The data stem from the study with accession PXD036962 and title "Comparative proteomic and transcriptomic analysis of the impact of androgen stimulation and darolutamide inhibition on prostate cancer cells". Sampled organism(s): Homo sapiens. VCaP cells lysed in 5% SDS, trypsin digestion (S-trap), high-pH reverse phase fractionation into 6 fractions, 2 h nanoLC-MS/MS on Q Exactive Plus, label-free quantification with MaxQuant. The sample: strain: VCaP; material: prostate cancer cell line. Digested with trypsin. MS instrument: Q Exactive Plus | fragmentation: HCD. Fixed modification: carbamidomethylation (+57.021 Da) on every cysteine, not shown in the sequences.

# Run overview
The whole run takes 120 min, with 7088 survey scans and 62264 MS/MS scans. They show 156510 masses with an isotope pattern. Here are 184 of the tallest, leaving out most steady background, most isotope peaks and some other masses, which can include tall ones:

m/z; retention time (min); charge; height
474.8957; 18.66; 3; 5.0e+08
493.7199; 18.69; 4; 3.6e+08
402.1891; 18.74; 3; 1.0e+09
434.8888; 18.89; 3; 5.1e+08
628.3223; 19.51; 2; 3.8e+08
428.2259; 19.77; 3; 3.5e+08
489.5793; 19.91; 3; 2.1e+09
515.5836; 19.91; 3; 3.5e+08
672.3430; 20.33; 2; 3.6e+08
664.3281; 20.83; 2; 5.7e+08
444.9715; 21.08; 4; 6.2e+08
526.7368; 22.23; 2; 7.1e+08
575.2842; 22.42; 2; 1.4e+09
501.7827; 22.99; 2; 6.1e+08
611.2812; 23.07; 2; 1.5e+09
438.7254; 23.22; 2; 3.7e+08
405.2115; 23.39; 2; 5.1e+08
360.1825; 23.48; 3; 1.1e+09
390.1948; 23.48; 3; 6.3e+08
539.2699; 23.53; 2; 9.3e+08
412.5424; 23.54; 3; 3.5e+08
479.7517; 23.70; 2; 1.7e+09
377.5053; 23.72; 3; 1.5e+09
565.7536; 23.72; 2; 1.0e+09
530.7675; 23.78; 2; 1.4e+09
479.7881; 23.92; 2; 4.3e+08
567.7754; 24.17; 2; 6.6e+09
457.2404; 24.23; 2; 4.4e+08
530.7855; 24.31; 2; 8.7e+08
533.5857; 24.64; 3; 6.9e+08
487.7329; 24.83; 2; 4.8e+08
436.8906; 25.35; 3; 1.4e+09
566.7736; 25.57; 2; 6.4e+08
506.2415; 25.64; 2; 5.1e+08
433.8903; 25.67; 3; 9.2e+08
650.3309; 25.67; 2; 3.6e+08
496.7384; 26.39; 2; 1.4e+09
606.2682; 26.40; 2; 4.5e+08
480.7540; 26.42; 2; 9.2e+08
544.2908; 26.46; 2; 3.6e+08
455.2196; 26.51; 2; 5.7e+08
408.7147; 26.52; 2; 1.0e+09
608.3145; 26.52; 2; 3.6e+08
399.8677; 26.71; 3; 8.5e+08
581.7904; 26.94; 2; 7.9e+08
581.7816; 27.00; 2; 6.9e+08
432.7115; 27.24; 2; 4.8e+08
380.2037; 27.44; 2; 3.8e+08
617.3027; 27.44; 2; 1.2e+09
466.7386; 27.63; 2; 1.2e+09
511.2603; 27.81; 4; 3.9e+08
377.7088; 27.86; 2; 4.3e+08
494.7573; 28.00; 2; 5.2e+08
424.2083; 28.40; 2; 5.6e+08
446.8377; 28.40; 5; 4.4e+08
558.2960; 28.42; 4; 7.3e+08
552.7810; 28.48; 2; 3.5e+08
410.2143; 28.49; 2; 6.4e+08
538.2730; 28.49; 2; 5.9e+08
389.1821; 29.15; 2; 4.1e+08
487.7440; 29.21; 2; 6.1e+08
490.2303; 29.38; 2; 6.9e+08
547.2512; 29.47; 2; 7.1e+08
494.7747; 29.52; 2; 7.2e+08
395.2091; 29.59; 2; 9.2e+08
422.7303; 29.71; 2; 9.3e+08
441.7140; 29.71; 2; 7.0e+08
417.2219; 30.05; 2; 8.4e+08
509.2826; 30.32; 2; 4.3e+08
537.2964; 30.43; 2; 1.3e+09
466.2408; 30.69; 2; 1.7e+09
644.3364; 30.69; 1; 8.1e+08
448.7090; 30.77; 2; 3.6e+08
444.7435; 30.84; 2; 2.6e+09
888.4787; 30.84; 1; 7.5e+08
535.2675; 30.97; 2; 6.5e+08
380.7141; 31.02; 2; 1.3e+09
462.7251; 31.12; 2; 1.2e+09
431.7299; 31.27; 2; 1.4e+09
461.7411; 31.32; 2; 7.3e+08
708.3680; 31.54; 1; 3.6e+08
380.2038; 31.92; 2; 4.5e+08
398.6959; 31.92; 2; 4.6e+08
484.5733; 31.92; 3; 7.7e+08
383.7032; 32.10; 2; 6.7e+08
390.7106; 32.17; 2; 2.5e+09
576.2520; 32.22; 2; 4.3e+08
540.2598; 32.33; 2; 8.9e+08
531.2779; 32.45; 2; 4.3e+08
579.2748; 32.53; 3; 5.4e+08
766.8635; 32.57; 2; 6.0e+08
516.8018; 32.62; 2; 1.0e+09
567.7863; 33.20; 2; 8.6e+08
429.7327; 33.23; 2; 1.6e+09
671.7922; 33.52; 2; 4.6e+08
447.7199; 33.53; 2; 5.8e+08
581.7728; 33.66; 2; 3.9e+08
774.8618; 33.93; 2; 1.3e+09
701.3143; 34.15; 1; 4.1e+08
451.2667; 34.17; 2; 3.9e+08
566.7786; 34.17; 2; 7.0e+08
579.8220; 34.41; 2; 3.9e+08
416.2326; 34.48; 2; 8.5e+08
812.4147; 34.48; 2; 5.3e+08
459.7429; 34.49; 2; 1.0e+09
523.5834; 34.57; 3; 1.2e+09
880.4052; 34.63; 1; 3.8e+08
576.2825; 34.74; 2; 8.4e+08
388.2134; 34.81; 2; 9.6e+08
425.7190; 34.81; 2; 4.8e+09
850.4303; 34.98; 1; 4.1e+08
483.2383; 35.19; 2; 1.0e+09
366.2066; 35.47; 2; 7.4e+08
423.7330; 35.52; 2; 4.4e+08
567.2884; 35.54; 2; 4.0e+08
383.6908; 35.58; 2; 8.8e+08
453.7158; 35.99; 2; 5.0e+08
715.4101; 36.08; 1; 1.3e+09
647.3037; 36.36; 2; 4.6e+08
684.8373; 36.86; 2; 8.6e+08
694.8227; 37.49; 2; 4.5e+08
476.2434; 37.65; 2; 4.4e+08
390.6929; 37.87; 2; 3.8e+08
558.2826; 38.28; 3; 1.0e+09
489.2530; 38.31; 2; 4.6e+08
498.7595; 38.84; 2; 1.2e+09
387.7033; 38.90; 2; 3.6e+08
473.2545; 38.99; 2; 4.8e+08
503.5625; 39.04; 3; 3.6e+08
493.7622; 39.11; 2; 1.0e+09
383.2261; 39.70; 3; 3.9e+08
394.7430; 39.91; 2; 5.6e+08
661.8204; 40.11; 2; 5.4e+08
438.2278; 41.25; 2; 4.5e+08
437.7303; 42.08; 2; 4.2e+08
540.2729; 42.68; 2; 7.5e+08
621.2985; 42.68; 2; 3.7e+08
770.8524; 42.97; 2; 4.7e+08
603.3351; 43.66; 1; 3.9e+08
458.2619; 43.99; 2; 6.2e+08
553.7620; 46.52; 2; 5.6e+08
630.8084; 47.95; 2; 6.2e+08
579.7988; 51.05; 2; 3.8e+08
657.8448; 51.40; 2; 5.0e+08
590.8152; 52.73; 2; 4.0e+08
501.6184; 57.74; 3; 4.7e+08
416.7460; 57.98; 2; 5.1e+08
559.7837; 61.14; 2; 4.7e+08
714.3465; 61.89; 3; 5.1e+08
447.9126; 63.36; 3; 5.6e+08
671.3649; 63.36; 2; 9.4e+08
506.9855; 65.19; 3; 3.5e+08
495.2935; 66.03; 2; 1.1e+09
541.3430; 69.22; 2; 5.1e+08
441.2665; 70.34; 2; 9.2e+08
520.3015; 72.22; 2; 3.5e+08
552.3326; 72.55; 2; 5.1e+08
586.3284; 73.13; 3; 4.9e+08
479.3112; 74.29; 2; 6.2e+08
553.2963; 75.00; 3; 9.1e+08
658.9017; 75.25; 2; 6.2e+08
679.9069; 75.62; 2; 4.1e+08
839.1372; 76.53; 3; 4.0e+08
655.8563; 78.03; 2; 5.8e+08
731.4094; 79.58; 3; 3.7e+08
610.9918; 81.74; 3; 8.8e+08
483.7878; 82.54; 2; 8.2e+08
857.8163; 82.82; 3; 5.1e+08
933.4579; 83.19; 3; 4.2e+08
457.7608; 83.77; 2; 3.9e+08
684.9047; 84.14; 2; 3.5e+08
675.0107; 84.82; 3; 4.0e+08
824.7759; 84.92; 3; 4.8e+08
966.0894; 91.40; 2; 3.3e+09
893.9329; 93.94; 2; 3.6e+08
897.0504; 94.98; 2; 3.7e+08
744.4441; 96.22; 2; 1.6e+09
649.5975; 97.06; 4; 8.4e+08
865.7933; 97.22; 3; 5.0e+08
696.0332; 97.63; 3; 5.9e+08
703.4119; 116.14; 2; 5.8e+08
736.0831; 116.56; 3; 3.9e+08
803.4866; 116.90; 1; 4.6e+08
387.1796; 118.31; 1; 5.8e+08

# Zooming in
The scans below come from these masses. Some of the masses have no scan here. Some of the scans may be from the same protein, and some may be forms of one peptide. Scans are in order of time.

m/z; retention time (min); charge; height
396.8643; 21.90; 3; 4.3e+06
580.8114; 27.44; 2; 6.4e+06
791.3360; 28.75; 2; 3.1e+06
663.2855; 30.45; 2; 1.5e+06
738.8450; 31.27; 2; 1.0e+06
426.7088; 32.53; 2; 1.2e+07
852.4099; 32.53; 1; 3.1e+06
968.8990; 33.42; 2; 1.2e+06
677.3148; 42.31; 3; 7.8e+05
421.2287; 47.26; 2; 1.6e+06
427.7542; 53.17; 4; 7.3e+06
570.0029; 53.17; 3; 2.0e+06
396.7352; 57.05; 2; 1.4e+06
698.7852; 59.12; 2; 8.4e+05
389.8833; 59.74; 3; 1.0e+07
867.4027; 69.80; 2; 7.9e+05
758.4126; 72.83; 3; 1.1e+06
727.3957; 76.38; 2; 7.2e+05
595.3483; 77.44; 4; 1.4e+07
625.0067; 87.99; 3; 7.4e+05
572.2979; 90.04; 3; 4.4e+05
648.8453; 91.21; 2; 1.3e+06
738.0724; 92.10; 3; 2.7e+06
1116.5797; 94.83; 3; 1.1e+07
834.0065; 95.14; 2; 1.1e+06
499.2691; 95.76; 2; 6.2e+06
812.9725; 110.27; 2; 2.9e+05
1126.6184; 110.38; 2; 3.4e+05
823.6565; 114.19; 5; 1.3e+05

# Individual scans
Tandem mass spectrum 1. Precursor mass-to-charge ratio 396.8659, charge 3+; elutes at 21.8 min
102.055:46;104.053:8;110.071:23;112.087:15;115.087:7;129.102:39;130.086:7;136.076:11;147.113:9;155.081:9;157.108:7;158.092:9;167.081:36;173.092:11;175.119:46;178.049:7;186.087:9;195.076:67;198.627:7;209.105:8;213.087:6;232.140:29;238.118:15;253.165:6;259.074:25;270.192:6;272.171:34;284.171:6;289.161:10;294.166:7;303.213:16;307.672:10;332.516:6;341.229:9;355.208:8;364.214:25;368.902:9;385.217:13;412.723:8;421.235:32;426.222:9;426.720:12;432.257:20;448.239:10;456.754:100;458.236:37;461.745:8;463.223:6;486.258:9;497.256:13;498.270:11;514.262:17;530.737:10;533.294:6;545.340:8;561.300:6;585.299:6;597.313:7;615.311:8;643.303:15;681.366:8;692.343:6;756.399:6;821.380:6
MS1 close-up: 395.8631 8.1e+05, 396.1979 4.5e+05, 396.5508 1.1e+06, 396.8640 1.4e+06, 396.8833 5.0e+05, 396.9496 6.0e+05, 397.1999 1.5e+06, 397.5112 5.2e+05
What each peak is:
y1	175.119
y2	232.140
y4	458.236
y5++	307.672
y6++	364.214
y7++	421.235
y8++	456.754
y1-H2O	157.108
y1-NH3	158.092
y5-NH3	597.313
y6-H2O++	355.208
y7-NH3++	412.723
y8-NH3++	448.239
b2-CH4SO	213.087
b2-H2O	259.074
a1	102.055
immonium M	104.053
immonium R-NH3	112.087
Peptide call: EM(ox)ANLRPEGR
Posterior probability: 99%
Competing matches: none close
Source protein: Rab3 GTPase-activating protein catalytic subunit (RAB3GAP1, Q15042)
Apparently also in the isolation window: RVEEELEKR, charge 3, m/z 396.55; its peaks: y2 303.213, b3 385.217, y3 432.257, b4 514.262, y4 545.340, b5 643.303

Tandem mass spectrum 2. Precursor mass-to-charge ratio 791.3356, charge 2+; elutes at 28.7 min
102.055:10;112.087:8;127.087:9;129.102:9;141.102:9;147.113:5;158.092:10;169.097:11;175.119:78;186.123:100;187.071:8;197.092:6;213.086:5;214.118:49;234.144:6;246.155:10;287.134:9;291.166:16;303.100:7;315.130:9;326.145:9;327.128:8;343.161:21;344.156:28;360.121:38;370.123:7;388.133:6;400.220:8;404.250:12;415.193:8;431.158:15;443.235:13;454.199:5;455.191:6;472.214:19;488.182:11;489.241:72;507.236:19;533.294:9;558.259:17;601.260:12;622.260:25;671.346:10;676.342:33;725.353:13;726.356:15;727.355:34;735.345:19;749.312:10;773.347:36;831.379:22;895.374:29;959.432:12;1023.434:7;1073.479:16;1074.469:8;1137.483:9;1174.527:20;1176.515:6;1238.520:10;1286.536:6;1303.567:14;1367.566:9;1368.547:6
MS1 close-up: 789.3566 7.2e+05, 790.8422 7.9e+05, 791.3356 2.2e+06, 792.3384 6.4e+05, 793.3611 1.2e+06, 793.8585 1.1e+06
What each peak is:
y1	175.119
y2	246.155
y4	507.236
y5	622.260
y6	735.345
y7	895.374
y8	1023.434
y9	1137.483
y10	1238.520
y11	1367.566
b2	214.118
b3	343.161
b5	558.259
b8	959.432
y1-NH3	158.092
y4-CH4SO	443.235
y6-CH4SO	671.346
y7-CH4SO	831.379
y9-CH4SO	1073.479
y10-CH4SO	1174.527
y11-CH4SO	1303.567
b2-NH3	197.092
a2	186.123
internal TNQ-H2O	326.145
internal TNQ	344.156
immonium E	102.055
immonium R-NH3	112.087
Peptide call: NVETNQCLDNM(ox)AR as its M+1 isotope
Posterior probability: 85%
Competing matches: NVETN(deam)QCLDNM(ox)AR - 5%
Source protein: Polypeptide N-acetylgalactosaminyltransferase 1 (GALNT1, Q10472)

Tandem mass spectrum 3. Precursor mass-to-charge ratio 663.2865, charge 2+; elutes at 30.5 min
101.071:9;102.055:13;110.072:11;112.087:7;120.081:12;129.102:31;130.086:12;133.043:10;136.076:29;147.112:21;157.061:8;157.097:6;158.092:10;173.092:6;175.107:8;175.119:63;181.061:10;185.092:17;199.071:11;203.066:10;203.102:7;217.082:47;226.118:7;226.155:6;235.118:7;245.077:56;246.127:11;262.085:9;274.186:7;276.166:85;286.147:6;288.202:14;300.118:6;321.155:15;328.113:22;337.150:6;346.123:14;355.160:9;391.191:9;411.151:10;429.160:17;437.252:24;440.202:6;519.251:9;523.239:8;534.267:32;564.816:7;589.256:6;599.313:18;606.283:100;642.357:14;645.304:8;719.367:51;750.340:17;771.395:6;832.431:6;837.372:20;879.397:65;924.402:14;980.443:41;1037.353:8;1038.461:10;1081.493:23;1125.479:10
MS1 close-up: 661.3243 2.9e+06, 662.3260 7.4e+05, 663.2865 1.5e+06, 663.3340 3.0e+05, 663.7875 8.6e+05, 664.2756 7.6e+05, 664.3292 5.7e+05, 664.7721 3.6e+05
What each peak is:
y1	175.119
y2	276.166
y3	391.191
y4	519.251
y5	606.283
y6	719.367
y7	879.397
y7++	440.202
y8	980.443
y9	1081.493
b2	245.077
b3	346.123
y1-NH3	158.092
y5-NH3	589.256
b3-H2O	328.113
b4-H2O	429.160
a2	217.082
internal TT-CO	175.107
internal TT-H2O	185.092
internal TT	203.102
internal TC	262.085
immonium Q	101.071
immonium E	102.055
immonium R-NH3	112.087
immonium C(cam)	133.043
Peptide call: DETTCISQDTR
Posterior probability: 99%
Competing matches: none close
Source protein: DIS3-like exonuclease 2 (DIS3L2, Q8IYB7)

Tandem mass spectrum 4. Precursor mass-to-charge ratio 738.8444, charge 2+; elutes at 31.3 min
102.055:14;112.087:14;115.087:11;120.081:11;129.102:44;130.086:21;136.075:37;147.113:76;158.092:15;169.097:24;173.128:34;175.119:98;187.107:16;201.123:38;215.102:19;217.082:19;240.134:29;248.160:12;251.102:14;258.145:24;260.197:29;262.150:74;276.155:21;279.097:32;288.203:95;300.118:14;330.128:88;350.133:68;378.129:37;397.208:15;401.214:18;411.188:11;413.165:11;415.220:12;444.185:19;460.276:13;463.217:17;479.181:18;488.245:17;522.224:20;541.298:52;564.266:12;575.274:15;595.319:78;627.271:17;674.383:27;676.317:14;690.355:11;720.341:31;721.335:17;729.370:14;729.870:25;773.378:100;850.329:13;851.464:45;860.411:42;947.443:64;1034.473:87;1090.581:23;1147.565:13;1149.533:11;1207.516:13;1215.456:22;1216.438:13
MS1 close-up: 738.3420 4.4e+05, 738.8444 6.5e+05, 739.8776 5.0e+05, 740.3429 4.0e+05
What each peak is:
y1	175.119
y3	401.214
y4	488.245
y5	575.274
y7	773.378
y8	860.411
y9	947.443
y10	1034.473
y11	1147.565
b2	215.102
b3	330.128
y1-NH3	158.092
a2	187.107
immonium E	102.055
immonium R-NH3	112.087
Peptide call: VDDLSSSPTSSPER
Posterior probability: 99%
Competing matches: none close
Source protein: DDB1- and CUL4-associated factor 5 (DCAF5, Q96JK2)

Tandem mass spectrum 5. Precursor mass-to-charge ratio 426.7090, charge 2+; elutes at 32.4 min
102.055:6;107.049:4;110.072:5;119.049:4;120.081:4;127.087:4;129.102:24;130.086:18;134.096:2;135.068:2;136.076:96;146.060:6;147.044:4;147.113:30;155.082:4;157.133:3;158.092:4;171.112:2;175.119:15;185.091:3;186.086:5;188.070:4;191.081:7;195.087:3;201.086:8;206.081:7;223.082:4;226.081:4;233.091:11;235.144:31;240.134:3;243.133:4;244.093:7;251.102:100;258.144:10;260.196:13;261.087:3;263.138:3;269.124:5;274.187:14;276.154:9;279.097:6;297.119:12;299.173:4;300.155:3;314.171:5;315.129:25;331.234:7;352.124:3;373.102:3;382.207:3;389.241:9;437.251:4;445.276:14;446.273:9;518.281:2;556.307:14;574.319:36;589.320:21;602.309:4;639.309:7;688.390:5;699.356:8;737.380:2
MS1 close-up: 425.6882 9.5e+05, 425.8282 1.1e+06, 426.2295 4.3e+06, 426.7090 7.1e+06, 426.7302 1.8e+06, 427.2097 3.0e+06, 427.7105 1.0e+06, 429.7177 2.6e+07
What each peak is:
y1	147.113
y2	260.196
y3	331.234
y4	445.276
y5	574.319
y6	737.380
b2	279.097
y1-H2O	129.102
y1-NH3	130.086
y5-H2O	556.307
b2-H2O	261.087
a2	251.102
internal NA-CO	158.092
internal NA	186.086
internal EN-H2O	226.081
internal EN	244.093
internal ENA-H2O	297.119
internal NAI	299.173
internal ENA	315.129
immonium E	102.055
immonium Y	136.076
Peptide call: DYENAIK
Posterior probability: 99%
Competing matches: none close
Source protein: Serine/threonine-protein phosphatase 5 (PPP5C, P53041)
Apparently also in the isolation window: YVAEIEK, charge 2, m/z 426.23; its peaks: b2 263.138, y2 276.154, y3 389.241, y4 518.281, y5 589.320, y6 688.390

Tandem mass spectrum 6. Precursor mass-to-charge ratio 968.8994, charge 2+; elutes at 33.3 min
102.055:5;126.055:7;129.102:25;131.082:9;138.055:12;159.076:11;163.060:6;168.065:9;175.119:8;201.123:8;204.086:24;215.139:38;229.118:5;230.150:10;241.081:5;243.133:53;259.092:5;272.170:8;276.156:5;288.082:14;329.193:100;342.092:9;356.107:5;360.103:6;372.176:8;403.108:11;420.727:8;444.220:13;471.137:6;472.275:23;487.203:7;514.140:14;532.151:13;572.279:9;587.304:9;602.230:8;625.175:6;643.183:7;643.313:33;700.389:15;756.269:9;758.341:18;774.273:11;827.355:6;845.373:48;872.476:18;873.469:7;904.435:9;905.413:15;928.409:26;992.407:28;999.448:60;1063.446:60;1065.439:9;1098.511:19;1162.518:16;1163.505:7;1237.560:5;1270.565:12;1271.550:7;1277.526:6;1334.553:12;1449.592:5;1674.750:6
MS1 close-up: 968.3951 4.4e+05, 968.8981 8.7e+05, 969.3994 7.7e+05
What each peak is: no ion series assigned
Peptide call: unassigned

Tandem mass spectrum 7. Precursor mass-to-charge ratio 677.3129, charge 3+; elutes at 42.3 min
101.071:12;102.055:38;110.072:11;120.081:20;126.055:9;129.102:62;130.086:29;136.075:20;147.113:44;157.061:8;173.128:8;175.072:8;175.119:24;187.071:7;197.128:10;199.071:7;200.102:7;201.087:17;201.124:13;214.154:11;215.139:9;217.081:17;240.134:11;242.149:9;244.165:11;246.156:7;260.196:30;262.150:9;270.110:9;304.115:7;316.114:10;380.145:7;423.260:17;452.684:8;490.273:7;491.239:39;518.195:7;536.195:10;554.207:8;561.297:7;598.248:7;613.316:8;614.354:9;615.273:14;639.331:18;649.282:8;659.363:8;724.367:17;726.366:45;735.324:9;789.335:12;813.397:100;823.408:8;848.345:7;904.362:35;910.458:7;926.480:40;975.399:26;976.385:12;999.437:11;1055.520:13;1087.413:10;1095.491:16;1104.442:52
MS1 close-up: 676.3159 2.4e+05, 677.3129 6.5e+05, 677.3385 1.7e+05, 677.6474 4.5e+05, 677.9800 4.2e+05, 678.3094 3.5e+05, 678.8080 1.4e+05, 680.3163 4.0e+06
What each peak is:
y1	147.113
y2	260.196
y3	423.260
y5	639.331
y6	726.366
y7	813.397
y8	926.480
y9	1055.520
b5	615.273
b7	789.335
b8	904.362
b8++	452.684
b9	975.399
b10	1104.442
y1-H2O	129.102
y1-NH3	130.086
b5-NH3	598.248
b10-NH3	1087.413
internal SS-H2O	157.061
internal LS-CO	173.128
internal SS	175.072
internal DA	187.071
internal ES-H2O	199.071
internal AE	201.087
internal LS	201.124
internal ES	217.081
internal ESS	304.115
internal DAE	316.114
internal SEY	380.145
immonium Q	101.071
immonium E	102.055
immonium Y	136.075
Peptide call: KDNQESSDAELSSSEYIK
Posterior probability: 99%
Competing matches: none close
Source protein: Chromosome alignment-maintaining phosphoprotein 1 (CHAMP1, Q96JM3)

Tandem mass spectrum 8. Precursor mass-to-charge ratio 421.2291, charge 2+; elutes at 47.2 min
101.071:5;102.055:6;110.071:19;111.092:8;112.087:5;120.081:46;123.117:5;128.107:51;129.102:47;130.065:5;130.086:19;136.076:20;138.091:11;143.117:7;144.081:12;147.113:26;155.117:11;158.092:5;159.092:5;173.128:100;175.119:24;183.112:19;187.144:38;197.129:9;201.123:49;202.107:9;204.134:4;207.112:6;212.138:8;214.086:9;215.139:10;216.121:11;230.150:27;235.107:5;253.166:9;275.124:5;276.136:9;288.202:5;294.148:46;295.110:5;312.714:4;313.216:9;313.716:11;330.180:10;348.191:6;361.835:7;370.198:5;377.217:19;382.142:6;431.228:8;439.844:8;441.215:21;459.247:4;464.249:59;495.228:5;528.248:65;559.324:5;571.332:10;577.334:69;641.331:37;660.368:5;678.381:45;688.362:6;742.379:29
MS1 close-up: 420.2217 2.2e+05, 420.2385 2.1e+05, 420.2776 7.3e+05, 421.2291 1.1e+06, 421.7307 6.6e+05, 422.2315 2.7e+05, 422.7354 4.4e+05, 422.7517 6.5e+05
What each peak is:
y1	147.113
y2	294.148
y3	441.215
y4	528.248
y5	641.331
y6	742.379
b2	201.123
y1-H2O	129.102
y1-NH3	130.086
y2-CH4SO	230.150
y2-H2O	276.136
y3-CH4SO	377.217
y4-CH4SO	464.249
y5-CH4SO	577.334
y6-CH4SO	678.381
b2-H2O	183.112
a2	173.128
internal ISF-H2O	330.180
internal ISF	348.191
internal SFM(ox)	382.142
internal ISFM(ox)	495.228
immonium F	120.081
Peptide call: VTISFM(ox)K
Posterior probability: 99%
Competing matches: none close
Source protein: Serine/threonine-protein phosphatase 5 (PPP5C, P53041)

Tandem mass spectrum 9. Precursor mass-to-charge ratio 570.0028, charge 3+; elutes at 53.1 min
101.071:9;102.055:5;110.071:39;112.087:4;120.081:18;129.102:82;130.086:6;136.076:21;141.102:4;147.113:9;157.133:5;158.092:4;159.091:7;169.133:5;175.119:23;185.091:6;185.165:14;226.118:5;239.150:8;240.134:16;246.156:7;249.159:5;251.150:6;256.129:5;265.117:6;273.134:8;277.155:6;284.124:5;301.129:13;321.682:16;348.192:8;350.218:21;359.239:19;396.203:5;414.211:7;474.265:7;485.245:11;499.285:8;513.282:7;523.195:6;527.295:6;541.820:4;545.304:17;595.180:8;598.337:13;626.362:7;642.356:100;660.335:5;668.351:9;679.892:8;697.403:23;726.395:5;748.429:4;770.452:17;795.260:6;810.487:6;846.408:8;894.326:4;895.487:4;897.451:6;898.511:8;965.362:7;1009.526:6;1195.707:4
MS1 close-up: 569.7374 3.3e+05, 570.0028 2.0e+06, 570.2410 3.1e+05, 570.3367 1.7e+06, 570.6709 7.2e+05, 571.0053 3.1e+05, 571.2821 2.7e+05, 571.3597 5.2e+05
What each peak is:
y1	175.119
y2	246.156
y3	359.239
y4	474.265
y5	545.304
y6	642.356
y6++	321.682
y7	770.452
y8	898.511
y10++	541.820
y11	1195.707
y12++	679.892
y13++	748.429
y13+++	499.285
b3	350.218
b4	513.282
b5	626.362
b6	697.403
b7	810.487
y1-NH3	158.092
y5-H2O	527.295
a2	185.165
internal YL-CO	249.159
internal LH	251.150
internal HY-CO	273.134
internal YL	277.155
internal PAD	284.124
internal HY	301.129
internal YLA	348.192
internal LHY	414.211
immonium Q	101.071
immonium H	110.071
immonium R-NH3	112.087
immonium Y	136.076
Peptide call: VLHYLAIQKPADLAR
Posterior probability: 99%
Competing matches: none close
Source protein: Rab3 GTPase-activating protein catalytic subunit (RAB3GAP1, Q15042)

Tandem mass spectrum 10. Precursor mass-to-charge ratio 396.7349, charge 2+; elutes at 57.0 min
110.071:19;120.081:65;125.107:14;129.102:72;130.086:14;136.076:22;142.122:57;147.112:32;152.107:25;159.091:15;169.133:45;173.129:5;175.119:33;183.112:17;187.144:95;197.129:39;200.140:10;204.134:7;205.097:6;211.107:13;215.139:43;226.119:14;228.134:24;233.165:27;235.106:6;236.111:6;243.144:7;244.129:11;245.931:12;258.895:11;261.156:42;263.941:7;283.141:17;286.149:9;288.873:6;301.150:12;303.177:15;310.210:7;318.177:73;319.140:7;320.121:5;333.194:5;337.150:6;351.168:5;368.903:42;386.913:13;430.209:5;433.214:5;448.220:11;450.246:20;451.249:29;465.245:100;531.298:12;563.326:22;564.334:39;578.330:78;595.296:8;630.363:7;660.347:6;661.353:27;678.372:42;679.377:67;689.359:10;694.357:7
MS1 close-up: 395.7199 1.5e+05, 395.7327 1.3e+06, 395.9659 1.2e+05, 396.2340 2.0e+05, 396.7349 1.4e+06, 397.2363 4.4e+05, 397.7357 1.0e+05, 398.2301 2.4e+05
What each peak is:
y1	147.112
y2	261.156
y3	318.177
y4	465.245
y5	578.330
y6	679.377
b2	215.139
y1-H2O	129.102
y1-NH3	130.086
y2-H2O	243.144
y2-NH3	244.129
y3-NH3	301.150
y4-NH3	448.220
b2-H2O	197.129
b3-H2O	310.210
a2	187.144
internal FG	205.097
internal FGN	319.140
immonium F	120.081
Peptide call: LTLFGNK
Posterior probability: 99%
Competing matches: none close
Source protein: Leucine-rich repeats and immunoglobulin-like domains protein 1 (LRIG1, Q96JA1)

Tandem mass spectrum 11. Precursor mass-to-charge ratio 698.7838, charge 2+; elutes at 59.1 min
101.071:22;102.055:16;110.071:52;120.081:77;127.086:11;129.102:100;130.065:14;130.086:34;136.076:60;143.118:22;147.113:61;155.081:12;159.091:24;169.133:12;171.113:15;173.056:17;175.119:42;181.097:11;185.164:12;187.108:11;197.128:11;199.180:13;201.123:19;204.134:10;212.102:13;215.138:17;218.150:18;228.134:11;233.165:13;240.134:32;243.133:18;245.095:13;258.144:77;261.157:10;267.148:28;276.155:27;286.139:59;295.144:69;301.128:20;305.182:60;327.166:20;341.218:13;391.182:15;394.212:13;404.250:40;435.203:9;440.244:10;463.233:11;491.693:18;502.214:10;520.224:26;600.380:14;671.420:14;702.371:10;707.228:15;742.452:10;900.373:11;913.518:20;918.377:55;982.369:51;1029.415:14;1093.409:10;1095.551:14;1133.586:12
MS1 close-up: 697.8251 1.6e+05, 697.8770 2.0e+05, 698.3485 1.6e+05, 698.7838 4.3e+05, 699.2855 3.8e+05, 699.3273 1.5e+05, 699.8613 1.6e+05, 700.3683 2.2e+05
What each peak is:
y1	147.113
y2	276.155
y3	391.182
y4	520.224
y7++	491.693
b2	173.056
b3	286.139
y1-H2O	129.102
y1-NH3	130.086
y4-H2O	502.214
y7-CH4SO	918.377
y8-H2O	1093.409
a3	258.144
internal PM(ox)W(diox)ED	707.228
immonium E	102.055
immonium W	159.091
Peptide call: DGIEPM(ox)W(diox)EDEK
Posterior probability: 90%
Competing matches: none close
Source protein: Eukaryotic translation initiation factor 4E (EIF4E, P06730)

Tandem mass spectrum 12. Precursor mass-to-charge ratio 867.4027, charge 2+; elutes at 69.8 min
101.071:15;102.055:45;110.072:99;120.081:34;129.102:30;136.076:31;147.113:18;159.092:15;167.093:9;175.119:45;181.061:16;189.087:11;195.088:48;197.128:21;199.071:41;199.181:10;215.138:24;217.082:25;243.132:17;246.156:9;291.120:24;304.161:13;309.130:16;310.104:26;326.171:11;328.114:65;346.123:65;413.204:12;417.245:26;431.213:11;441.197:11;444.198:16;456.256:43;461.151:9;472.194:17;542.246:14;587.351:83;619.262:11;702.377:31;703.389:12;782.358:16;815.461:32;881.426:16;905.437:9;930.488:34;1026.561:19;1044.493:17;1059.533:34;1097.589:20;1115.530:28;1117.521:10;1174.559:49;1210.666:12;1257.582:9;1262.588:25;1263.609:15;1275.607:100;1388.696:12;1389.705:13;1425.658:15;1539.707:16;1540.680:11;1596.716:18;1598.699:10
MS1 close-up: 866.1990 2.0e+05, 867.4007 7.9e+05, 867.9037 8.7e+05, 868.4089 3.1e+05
What each peak is:
y1	175.119
y6	782.358
y7	881.426
y8	1044.493
y9	1115.530
y10	1262.588
y11	1425.658
y12	1539.707
y13	1596.716
b2	195.088
b3	309.130
b4	472.194
b5	619.262
b3-H2O	291.120
a2	167.093
a4	444.198
immonium Q	101.071
immonium H	110.072
immonium F	120.081
immonium Y	136.076
Peptide call: HGNYFAYVQMFNSR
Posterior probability: 90%
Competing matches: none close
Source protein: Nucleolar protein 11 (NOL11, Q9H8H0)
Apparently also in the isolation window: ESEITDEDIDGILER, charge 2, m/z 867.41; its peaks: b2 217.082, y2 304.161, b3 346.123, y3 417.245, y5 587.351, y6 702.377, y7 815.461, y8 930.488, y9 1059.533, y10 1174.559, y11 1275.607, y12 1388.696

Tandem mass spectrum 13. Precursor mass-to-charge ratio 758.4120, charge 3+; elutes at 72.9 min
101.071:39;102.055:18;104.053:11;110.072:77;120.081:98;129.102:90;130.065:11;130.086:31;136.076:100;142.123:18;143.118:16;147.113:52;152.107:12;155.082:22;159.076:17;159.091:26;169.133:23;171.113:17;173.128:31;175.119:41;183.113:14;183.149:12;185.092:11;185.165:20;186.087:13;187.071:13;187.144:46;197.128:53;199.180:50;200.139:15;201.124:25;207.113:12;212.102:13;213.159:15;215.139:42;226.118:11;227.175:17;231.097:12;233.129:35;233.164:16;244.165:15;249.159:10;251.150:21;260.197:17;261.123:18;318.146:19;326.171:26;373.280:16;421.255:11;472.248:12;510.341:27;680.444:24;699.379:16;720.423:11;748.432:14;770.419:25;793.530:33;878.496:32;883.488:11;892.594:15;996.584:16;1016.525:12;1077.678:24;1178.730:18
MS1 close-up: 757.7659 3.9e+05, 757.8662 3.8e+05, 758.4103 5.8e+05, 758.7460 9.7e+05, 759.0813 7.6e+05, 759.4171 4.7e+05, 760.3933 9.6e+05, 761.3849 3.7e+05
What each peak is:
y1	147.113
y2	260.197
y3	373.280
y3++	187.144
y4	510.341
y6	680.444
y7	793.530
y8	892.594
y10	1077.678
y11	1178.730
y14++	748.432
y16++	878.496
b2	215.139
y1-H2O	129.102
y1-NH3	130.086
b2-H2O	197.128
b3-H2O	326.171
internal PYG	318.146
internal LAVH	421.255
immonium Q	101.071
immonium E	102.055
immonium H	110.072
immonium Y	136.076
Peptide call: LTESSPYGPYTGQVLAVHILK
Posterior probability: 99%
Competing matches: none close
Source protein: Nuclear exosome regulator NRDE2 (NRDE2, Q9H7Z3)

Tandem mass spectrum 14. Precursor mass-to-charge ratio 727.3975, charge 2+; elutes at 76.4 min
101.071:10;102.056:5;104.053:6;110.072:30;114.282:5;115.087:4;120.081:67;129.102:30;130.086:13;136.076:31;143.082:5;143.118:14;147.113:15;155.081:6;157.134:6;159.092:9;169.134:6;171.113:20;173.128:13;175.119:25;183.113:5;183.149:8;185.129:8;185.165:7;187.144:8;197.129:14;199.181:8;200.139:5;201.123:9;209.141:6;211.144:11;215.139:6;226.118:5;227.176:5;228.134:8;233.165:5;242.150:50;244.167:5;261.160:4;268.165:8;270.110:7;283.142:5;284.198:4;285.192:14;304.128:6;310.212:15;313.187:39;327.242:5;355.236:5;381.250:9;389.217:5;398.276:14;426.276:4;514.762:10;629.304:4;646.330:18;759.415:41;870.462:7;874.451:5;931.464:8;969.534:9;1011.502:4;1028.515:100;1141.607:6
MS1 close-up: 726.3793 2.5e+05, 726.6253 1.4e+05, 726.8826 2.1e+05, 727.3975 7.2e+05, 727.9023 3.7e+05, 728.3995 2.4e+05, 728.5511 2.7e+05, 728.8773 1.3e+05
What each peak is:
y1	175.119
y5	646.330
y6	759.415
y8	931.464
y9	1028.515
y9++	514.762
y10	1141.607
b2	171.113
b3	242.150
b4	313.187
b5	426.276
y5-NH3	629.304
a2	143.118
a4	285.192
a5	398.276
internal AA-CO	115.087
internal AA	143.082
internal PG	155.081
internal LA-CO	157.134
internal LP-CO	183.149
internal LA	185.129
internal LP	211.144
internal LPG	268.165
internal PGD	270.110
immonium W	159.092
Peptide call: GLAALPGDLPSWTR
Posterior probability: 99%
Competing matches: none close
Source protein: Leucine-rich repeats and immunoglobulin-like domains protein 1 (LRIG1, Q96JA1)

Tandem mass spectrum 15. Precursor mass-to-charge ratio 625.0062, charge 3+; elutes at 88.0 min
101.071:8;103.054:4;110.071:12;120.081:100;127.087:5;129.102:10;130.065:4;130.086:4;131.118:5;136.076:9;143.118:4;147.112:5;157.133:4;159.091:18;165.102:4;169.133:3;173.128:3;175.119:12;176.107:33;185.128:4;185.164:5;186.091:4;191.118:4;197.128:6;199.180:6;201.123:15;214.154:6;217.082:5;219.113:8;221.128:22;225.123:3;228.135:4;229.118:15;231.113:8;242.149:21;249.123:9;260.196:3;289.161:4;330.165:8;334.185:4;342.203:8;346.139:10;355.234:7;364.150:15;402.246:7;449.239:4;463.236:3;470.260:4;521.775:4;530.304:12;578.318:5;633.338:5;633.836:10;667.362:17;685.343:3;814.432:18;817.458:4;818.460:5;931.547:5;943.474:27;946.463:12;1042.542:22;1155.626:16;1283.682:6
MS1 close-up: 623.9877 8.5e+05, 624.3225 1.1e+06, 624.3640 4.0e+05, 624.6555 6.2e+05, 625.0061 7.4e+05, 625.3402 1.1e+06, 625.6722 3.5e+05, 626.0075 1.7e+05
What each peak is:
y1	175.119
y2	289.161
y3	402.246
y4	530.304
y5	667.362
y5++	334.185
y6	814.432
y7	943.474
y8	1042.542
y8++	521.775
y9	1155.626
y9++	578.318
y10	1283.682
b2	249.123
b3	364.150
y7-H2O++	463.236
y10-H2O++	633.338
y10-NH3++	633.836
b2-H2O	231.113
b3-H2O	346.139
a2	221.128
internal DL-CO	201.123
internal LQ-CO	214.154
internal TD	217.082
internal LN	228.135
internal DL	229.118
internal LQ	242.149
internal TDL	330.165
internal DLL	342.203
internal LLQ	355.234
internal DLLQ	470.260
immonium Q	101.071
immonium H	110.071
immonium F	120.081
Peptide call: FTDLLQLVEFHQLNR
Posterior probability: 99%
Competing matches: none close
Source protein: Growth factor receptor-bound protein 7 (GRB7, Q14451)

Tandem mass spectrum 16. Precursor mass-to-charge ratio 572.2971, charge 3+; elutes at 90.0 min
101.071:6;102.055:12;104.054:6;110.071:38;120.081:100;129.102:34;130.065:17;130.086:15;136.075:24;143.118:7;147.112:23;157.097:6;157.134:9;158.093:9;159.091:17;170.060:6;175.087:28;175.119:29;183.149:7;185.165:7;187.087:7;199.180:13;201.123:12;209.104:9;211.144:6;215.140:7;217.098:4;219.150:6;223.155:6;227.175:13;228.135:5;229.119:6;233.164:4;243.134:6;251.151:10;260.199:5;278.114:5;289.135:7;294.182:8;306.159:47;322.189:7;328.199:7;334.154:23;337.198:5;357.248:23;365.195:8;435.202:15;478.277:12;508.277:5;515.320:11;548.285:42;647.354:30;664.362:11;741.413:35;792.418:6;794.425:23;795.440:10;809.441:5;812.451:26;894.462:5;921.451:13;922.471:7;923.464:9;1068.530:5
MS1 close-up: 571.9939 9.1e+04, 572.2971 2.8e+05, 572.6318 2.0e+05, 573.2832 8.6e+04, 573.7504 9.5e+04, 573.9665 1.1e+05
What each peak is:
y1	175.119
y2	306.159
y3	435.202
y4	548.285
y5	647.354
y6	794.425
y7	923.464
b2	157.097
b3	228.135
b4	365.195
b5	478.277
b6	664.362
b7	792.418
b8	921.451
b9	1068.530
y1-NH3	158.093
y2-NH3	289.135
a2	129.102
a4	337.198
internal AH	209.104
internal LE-CO	215.140
internal HL-CO	223.155
internal LE	243.134
internal HL	251.151
internal AHL	322.189
immonium Q	101.071
immonium E	102.055
immonium M	104.054
immonium H	110.071
immonium F	120.081
immonium W	159.091
Peptide call: GVAHLWQEFVLEMR
Posterior probability: 99%
Competing matches: none close
Source protein: Rab3 GTPase-activating protein catalytic subunit (RAB3GAP1, Q15042)

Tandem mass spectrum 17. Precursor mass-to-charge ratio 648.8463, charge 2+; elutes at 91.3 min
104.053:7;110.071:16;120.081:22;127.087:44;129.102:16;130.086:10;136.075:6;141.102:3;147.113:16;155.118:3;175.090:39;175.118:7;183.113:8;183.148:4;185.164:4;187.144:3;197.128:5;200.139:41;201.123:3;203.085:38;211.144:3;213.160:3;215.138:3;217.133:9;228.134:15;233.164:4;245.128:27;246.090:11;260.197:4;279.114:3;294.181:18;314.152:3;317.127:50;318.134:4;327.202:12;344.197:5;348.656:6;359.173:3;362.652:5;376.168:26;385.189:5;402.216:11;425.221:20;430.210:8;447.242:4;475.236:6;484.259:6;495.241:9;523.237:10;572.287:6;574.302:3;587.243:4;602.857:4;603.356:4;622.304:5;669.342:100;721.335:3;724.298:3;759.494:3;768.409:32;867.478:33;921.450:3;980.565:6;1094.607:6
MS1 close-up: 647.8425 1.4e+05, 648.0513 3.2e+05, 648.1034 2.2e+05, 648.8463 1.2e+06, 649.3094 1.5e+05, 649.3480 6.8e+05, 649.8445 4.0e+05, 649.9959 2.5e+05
What each peak is:
y1	147.113
y2	294.181
y3	425.221
y4	572.287
y5	669.342
y6	768.409
y7	867.478
y8	980.565
y9	1094.607
b2	203.085
b3	317.127
b4	430.210
y1-H2O	129.102
y1-NH3	130.086
a2	175.090
a4	402.216
internal IV-CO	185.164
internal VP	197.128
internal NI-CO	200.139
internal IV	213.160
internal PF-CO	217.133
internal NI	228.134
internal PF	245.128
internal MN	246.090
internal FM	279.114
internal NIV	327.202
internal VPF	344.197
internal MNI	359.173
internal PFM	376.168
internal VPFM	475.236
internal PFMF	523.237
immonium M	104.053
immonium F	120.081
Peptide call: AMNIVVPFMFK
Posterior probability: 99%
Competing matches: none close
Source protein: Iron-sulfur clusters transporter ABCB7, mitochondrial (ABCB7, O75027)

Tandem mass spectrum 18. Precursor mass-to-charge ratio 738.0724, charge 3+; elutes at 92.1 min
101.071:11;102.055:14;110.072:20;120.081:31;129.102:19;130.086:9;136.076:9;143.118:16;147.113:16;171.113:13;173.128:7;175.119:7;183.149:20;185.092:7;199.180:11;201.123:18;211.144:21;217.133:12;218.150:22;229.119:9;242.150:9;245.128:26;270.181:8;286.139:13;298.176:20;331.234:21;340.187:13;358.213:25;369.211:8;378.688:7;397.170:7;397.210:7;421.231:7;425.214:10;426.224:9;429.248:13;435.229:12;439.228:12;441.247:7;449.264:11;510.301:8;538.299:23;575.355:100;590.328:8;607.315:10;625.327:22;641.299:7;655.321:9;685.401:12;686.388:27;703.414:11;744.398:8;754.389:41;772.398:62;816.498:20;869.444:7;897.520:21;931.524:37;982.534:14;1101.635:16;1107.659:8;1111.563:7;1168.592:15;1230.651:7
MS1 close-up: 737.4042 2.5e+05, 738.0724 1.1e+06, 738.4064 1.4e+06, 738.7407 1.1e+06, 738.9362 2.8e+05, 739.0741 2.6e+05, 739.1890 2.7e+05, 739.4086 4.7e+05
What each peak is:
y1	147.113
y2	218.150
y3	331.234
y5	575.355
y6	703.414
y7	816.498
y8	931.524
y10	1101.635
b2	201.123
b4	439.228
b5	538.299
b6	625.327
b7	772.398
b8	869.444
b8++	435.229
b9	982.534
b11	1168.592
y1-H2O	129.102
y1-NH3	130.086
y6-NH3	686.388
b6-H2O	607.315
b7-H2O	754.389
b8-H2O++	426.224
a2	173.128
a5	510.301
a7	744.398
internal GL-CO	143.118
internal GL	171.113
internal PL-CO	183.149
internal PL	211.144
internal FP-CO	217.133
internal LD	229.119
internal LQ	242.150
internal FP	245.128
internal GLD	286.139
internal PLE	340.187
internal FPL	358.213
internal PLEG	397.210
internal STHV	425.214
internal PFLA	429.248
immonium Q	101.071
immonium E	102.055
immonium H	110.072
immonium F	120.081
Peptide call: ISTHVSFPLEGLDLQPFLAK
Posterior probability: 99%
Competing matches: none close
Source protein: Ubiquitin carboxyl-terminal hydrolase 33 (USP33, Q8TEY7)

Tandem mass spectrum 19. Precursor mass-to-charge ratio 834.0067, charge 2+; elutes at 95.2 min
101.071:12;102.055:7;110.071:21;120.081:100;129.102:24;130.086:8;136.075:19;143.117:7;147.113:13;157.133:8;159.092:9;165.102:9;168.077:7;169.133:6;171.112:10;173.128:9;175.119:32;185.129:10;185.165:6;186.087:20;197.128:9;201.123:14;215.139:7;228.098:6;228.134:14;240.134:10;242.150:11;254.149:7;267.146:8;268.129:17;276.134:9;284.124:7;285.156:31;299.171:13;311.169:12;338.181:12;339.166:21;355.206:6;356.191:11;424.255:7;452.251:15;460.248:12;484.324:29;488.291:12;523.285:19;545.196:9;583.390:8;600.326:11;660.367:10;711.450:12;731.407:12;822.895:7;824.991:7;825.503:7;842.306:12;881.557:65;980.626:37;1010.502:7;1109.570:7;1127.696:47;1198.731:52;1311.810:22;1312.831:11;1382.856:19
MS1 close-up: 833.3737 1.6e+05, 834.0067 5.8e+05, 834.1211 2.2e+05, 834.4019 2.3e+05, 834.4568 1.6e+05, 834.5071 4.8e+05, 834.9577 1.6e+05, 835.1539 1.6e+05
What each peak is:
y1	175.119
y4	484.324
y5	583.390
y6	711.450
y8	881.557
y9	980.626
y10	1127.696
y11	1198.731
y12	1311.810
y13	1382.856
b2	186.087
b3	285.156
b4	356.191
b2-H2O	168.077
b3-H2O	267.146
b3-NH3	268.129
b4-H2O	338.181
b4-NH3	339.166
b5-NH3	452.251
b6-NH3	523.285
a1	101.071
precursor-H2O++	824.991
internal VA-CO	143.117
internal AL-CO	157.133
internal VP-CO	169.133
internal VA	171.112
internal AL	185.129
internal VP	197.128
internal QV	228.134
internal LQ	242.150
internal GLQ	299.171
internal QVPV	424.255
immonium F	120.081
Peptide call: QGVALAFVGLQVPVLR
Posterior probability: 99%
Competing matches: none close
Source protein: Sodium-independent sulfate anion transporter (SLC26A11, Q86WA9)

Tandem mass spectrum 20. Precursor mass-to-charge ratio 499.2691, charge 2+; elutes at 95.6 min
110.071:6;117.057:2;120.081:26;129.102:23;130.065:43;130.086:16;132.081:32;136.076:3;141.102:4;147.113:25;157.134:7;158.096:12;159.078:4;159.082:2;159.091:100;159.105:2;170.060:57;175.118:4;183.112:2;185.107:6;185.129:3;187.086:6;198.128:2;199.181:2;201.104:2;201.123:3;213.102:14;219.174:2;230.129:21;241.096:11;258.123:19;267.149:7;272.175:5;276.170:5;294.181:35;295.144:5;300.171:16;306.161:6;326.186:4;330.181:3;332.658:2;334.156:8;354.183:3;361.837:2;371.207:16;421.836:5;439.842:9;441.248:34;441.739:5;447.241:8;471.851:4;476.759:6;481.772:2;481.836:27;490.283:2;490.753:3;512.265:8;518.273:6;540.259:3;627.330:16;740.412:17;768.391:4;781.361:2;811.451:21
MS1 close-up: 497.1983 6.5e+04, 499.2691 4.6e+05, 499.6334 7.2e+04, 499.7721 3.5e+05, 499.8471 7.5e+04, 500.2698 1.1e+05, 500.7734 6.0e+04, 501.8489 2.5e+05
What each peak is:
y1	147.113
y2	294.181
y3	441.248
y4	627.330
y5	740.412
y6	811.451
b2	258.123
b3	371.207
y1-H2O	129.102
y1-NH3	130.086
y2-H2O	276.170
a2	230.129
precursor-NH3++	490.753
internal AL-CO	157.134
internal AL	185.129
internal FF-CO	267.149
internal LW-CO	272.175
internal FF	295.144
internal LW	300.171
internal WF-CO	306.161
internal WF	334.156
internal LWF	447.241
internal ALWF	518.273
immonium F	120.081
immonium W	159.091
Peptide call: WALWFFK
Posterior probability: 99%
Competing matches: none close
Source protein: Eukaryotic translation initiation factor 4E (EIF4E, P06730) (or a close relative)

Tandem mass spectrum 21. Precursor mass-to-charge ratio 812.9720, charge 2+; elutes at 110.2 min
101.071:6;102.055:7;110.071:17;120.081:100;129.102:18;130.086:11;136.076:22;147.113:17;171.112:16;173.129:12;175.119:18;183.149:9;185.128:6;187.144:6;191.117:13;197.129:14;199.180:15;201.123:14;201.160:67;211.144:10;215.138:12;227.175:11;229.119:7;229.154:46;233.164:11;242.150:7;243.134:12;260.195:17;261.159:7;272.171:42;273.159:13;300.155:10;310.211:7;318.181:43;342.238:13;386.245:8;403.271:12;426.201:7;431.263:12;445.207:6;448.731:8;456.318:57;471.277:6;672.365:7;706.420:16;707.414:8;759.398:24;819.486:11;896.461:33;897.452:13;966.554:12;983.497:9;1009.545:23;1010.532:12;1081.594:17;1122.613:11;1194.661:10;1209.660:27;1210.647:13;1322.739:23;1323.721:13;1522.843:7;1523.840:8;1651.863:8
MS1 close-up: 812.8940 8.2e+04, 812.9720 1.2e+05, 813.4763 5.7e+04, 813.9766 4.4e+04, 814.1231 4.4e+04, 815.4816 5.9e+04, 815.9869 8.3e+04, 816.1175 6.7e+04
What each peak is:
y1	147.113
y2	260.195
y4	456.318
y6	706.420
y7	819.486
y8	966.554
y9	1081.594
y10	1194.661
b2	171.112
b3	318.181
b4	431.263
y1-H2O	129.102
y1-NH3	130.086
y3-NH3	342.238
a4	403.271
internal PVI	310.211
immonium F	120.081
immonium Y	136.076
Peptide call: LGFLLDFISYPVIK
Posterior probability: 99%
Competing matches: none close
Source protein: Sodium-independent sulfate anion transporter (SLC26A11, Q86WA9)

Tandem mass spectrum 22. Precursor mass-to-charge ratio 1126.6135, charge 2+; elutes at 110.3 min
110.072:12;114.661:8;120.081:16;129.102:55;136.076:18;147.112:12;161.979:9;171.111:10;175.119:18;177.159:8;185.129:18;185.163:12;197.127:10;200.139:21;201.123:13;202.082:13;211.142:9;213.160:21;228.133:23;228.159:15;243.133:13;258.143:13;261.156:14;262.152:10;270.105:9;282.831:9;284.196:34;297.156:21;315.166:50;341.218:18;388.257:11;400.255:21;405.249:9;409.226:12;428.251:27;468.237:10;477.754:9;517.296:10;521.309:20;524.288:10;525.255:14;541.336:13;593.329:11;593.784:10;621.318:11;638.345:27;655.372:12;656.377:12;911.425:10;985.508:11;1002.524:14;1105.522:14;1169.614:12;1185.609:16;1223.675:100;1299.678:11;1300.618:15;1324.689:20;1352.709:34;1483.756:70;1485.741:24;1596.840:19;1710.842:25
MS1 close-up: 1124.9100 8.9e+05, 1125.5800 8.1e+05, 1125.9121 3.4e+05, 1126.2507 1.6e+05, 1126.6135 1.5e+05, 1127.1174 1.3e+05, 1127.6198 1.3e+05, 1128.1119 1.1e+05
What each peak is:
y1	175.119
y2	262.152
y10	1223.675
y11	1352.709
y12	1483.756
y13	1596.840
b2	201.123
b3	315.166
b4	428.251
b5	541.336
b6	655.372
b3-H2O	297.156
b6-NH3	638.345
a4	400.255
internal NLL	341.218
immonium F	120.081
immonium Y	136.076
b6 M+1	656.377
Peptide call: ISNLLNIMEPSLLQFYISR as its M+1 isotope
Posterior probability: 99%
Competing matches: none close
Source protein: Ubiquitin carboxyl-terminal hydrolase 33 (USP33, Q8TEY7)

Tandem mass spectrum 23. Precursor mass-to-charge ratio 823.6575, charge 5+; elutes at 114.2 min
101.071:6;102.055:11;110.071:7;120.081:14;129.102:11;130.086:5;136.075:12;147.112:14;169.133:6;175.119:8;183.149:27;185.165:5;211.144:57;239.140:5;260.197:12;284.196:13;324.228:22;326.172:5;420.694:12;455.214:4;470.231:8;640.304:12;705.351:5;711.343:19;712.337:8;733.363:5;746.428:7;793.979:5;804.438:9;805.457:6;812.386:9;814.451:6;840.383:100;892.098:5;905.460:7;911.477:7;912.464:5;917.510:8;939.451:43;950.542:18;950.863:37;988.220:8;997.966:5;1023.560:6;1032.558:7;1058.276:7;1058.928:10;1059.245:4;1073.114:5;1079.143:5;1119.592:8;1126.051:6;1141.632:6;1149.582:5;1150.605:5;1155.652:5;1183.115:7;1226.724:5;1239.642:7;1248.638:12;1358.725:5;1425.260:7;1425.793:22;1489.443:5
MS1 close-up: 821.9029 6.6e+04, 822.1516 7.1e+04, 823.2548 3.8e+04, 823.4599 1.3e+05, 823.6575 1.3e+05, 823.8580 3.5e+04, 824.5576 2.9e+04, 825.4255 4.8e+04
What each peak is:
y1	147.112
y2	260.197
y11	1226.724
y13++	746.428
y19++	1073.114
y20++	1141.632
y25+++	950.542
y26+++	988.220
y28+++	1058.276
b6	640.304
b7	711.343
b8	840.383
b8++	420.694
b9	939.451
b9++	470.231
b11	1149.582
y1-H2O	129.102
y1-NH3	130.086
y14-H2O++	793.979
a8	812.386
internal VLA	284.196
internal PLL	324.228
internal EVP	326.172
internal PLDE	455.214
internal PLDELH	705.351
immonium Q	101.071
immonium E	102.055
immonium H	110.071
Peptide call: RPEEAGAEVPLLPLDELHVLAEQLHQADLEQALLLLK as its M+3 isotope
Posterior probability: 90%
Competing matches: none close
Source protein: Neurobeachin-like protein 2 (NBEAL2, Q6ZNJ1)

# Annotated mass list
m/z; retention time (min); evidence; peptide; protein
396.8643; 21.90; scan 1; EM(ox)ANLRPEGR; RAB3GAP1
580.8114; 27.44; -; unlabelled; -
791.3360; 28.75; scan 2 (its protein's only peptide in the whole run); NVETNQCLDNM(ox)AR as its M+1 isotope (modification uncertain); GALNT1 (rests on one peptide)
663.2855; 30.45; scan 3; DETTCISQDTR; DIS3L2
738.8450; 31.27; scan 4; VDDLSSSPTSSPER; DCAF5
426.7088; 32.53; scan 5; DYENAIK; PPP5C
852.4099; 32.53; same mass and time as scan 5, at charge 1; DYENAIK; PPP5C
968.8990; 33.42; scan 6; unlabelled; -
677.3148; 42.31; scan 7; KDNQESSDAELSSSEYIK; CHAMP1
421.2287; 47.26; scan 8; VTISFM(ox)K; PPP5C
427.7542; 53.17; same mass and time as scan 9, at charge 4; VLHYLAIQKPADLAR; RAB3GAP1
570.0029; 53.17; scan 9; VLHYLAIQKPADLAR; RAB3GAP1
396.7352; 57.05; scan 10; LTLFGNK; LRIG1
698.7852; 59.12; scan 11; DGIEPM(ox)W(diox)EDEK; EIF4E
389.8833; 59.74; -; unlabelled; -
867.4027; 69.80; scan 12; HGNYFAYVQMFNSR; NOL11
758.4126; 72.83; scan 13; LTESSPYGPYTGQVLAVHILK; NRDE2
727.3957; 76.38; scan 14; GLAALPGDLPSWTR; LRIG1
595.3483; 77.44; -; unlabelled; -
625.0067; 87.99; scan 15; FTDLLQLVEFHQLNR; GRB7
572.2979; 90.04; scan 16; GVAHLWQEFVLEMR; RAB3GAP1
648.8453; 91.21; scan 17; AMNIVVPFMFK; ABCB7
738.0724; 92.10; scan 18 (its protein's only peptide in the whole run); ISTHVSFPLEGLDLQPFLAK; USP33 (rests on one peptide)
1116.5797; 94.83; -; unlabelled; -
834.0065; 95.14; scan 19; QGVALAFVGLQVPVLR; SLC26A11
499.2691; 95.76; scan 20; WALWFFK; EIF4E (or a close relative)
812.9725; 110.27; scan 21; LGFLLDFISYPVIK; SLC26A11
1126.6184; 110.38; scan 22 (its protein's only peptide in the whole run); ISNLLNIMEPSLLQFYISR as its M+1 isotope; USP33 (rests on one peptide)
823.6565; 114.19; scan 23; RPEEAGAEVPLLPLDELHVLAEQLHQADLEQALLLLK as its M+3 isotope; NBEAL2

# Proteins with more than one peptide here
- Scans 1, 9 and 16: 3 peptides of Rab3 GTPase-activating protein catalytic subunit (RAB3GAP1, Q15042). These scans cover residues 476-489, 610-619 and 764-778 of its 981 residues.
- Scans 5 and 8: 2 peptides of Serine/threonine-protein phosphatase 5 (PPP5C, P53041). These scans cover residues 43-49 and 186-192 of its 499 residues.
- Scans 10 and 14: 2 peptides of Leucine-rich repeats and immunoglobulin-like domains protein 1 (LRIG1, Q96JA1). These scans cover residues 58-71 and 387-393 of its 1093 residues.
- Scans 11 and 20: 2 peptides of Eukaryotic translation initiation factor 4E (EIF4E, P06730). These scans cover residues 43-49 and 96-106 of its 217 residues. 1 of the peptides could also come from a close relative.
- Scans 18 and 22: 2 peptides of Ubiquitin carboxyl-terminal hydrolase 33 (USP33, Q8TEY7). These scans cover residues 629-648 and 726-744 of its 942 residues.
- Scans 19 and 21: 2 peptides of Sodium-independent sulfate anion transporter (SLC26A11, Q86WA9). These scans cover residues 142-155 and 542-557 of its 606 residues.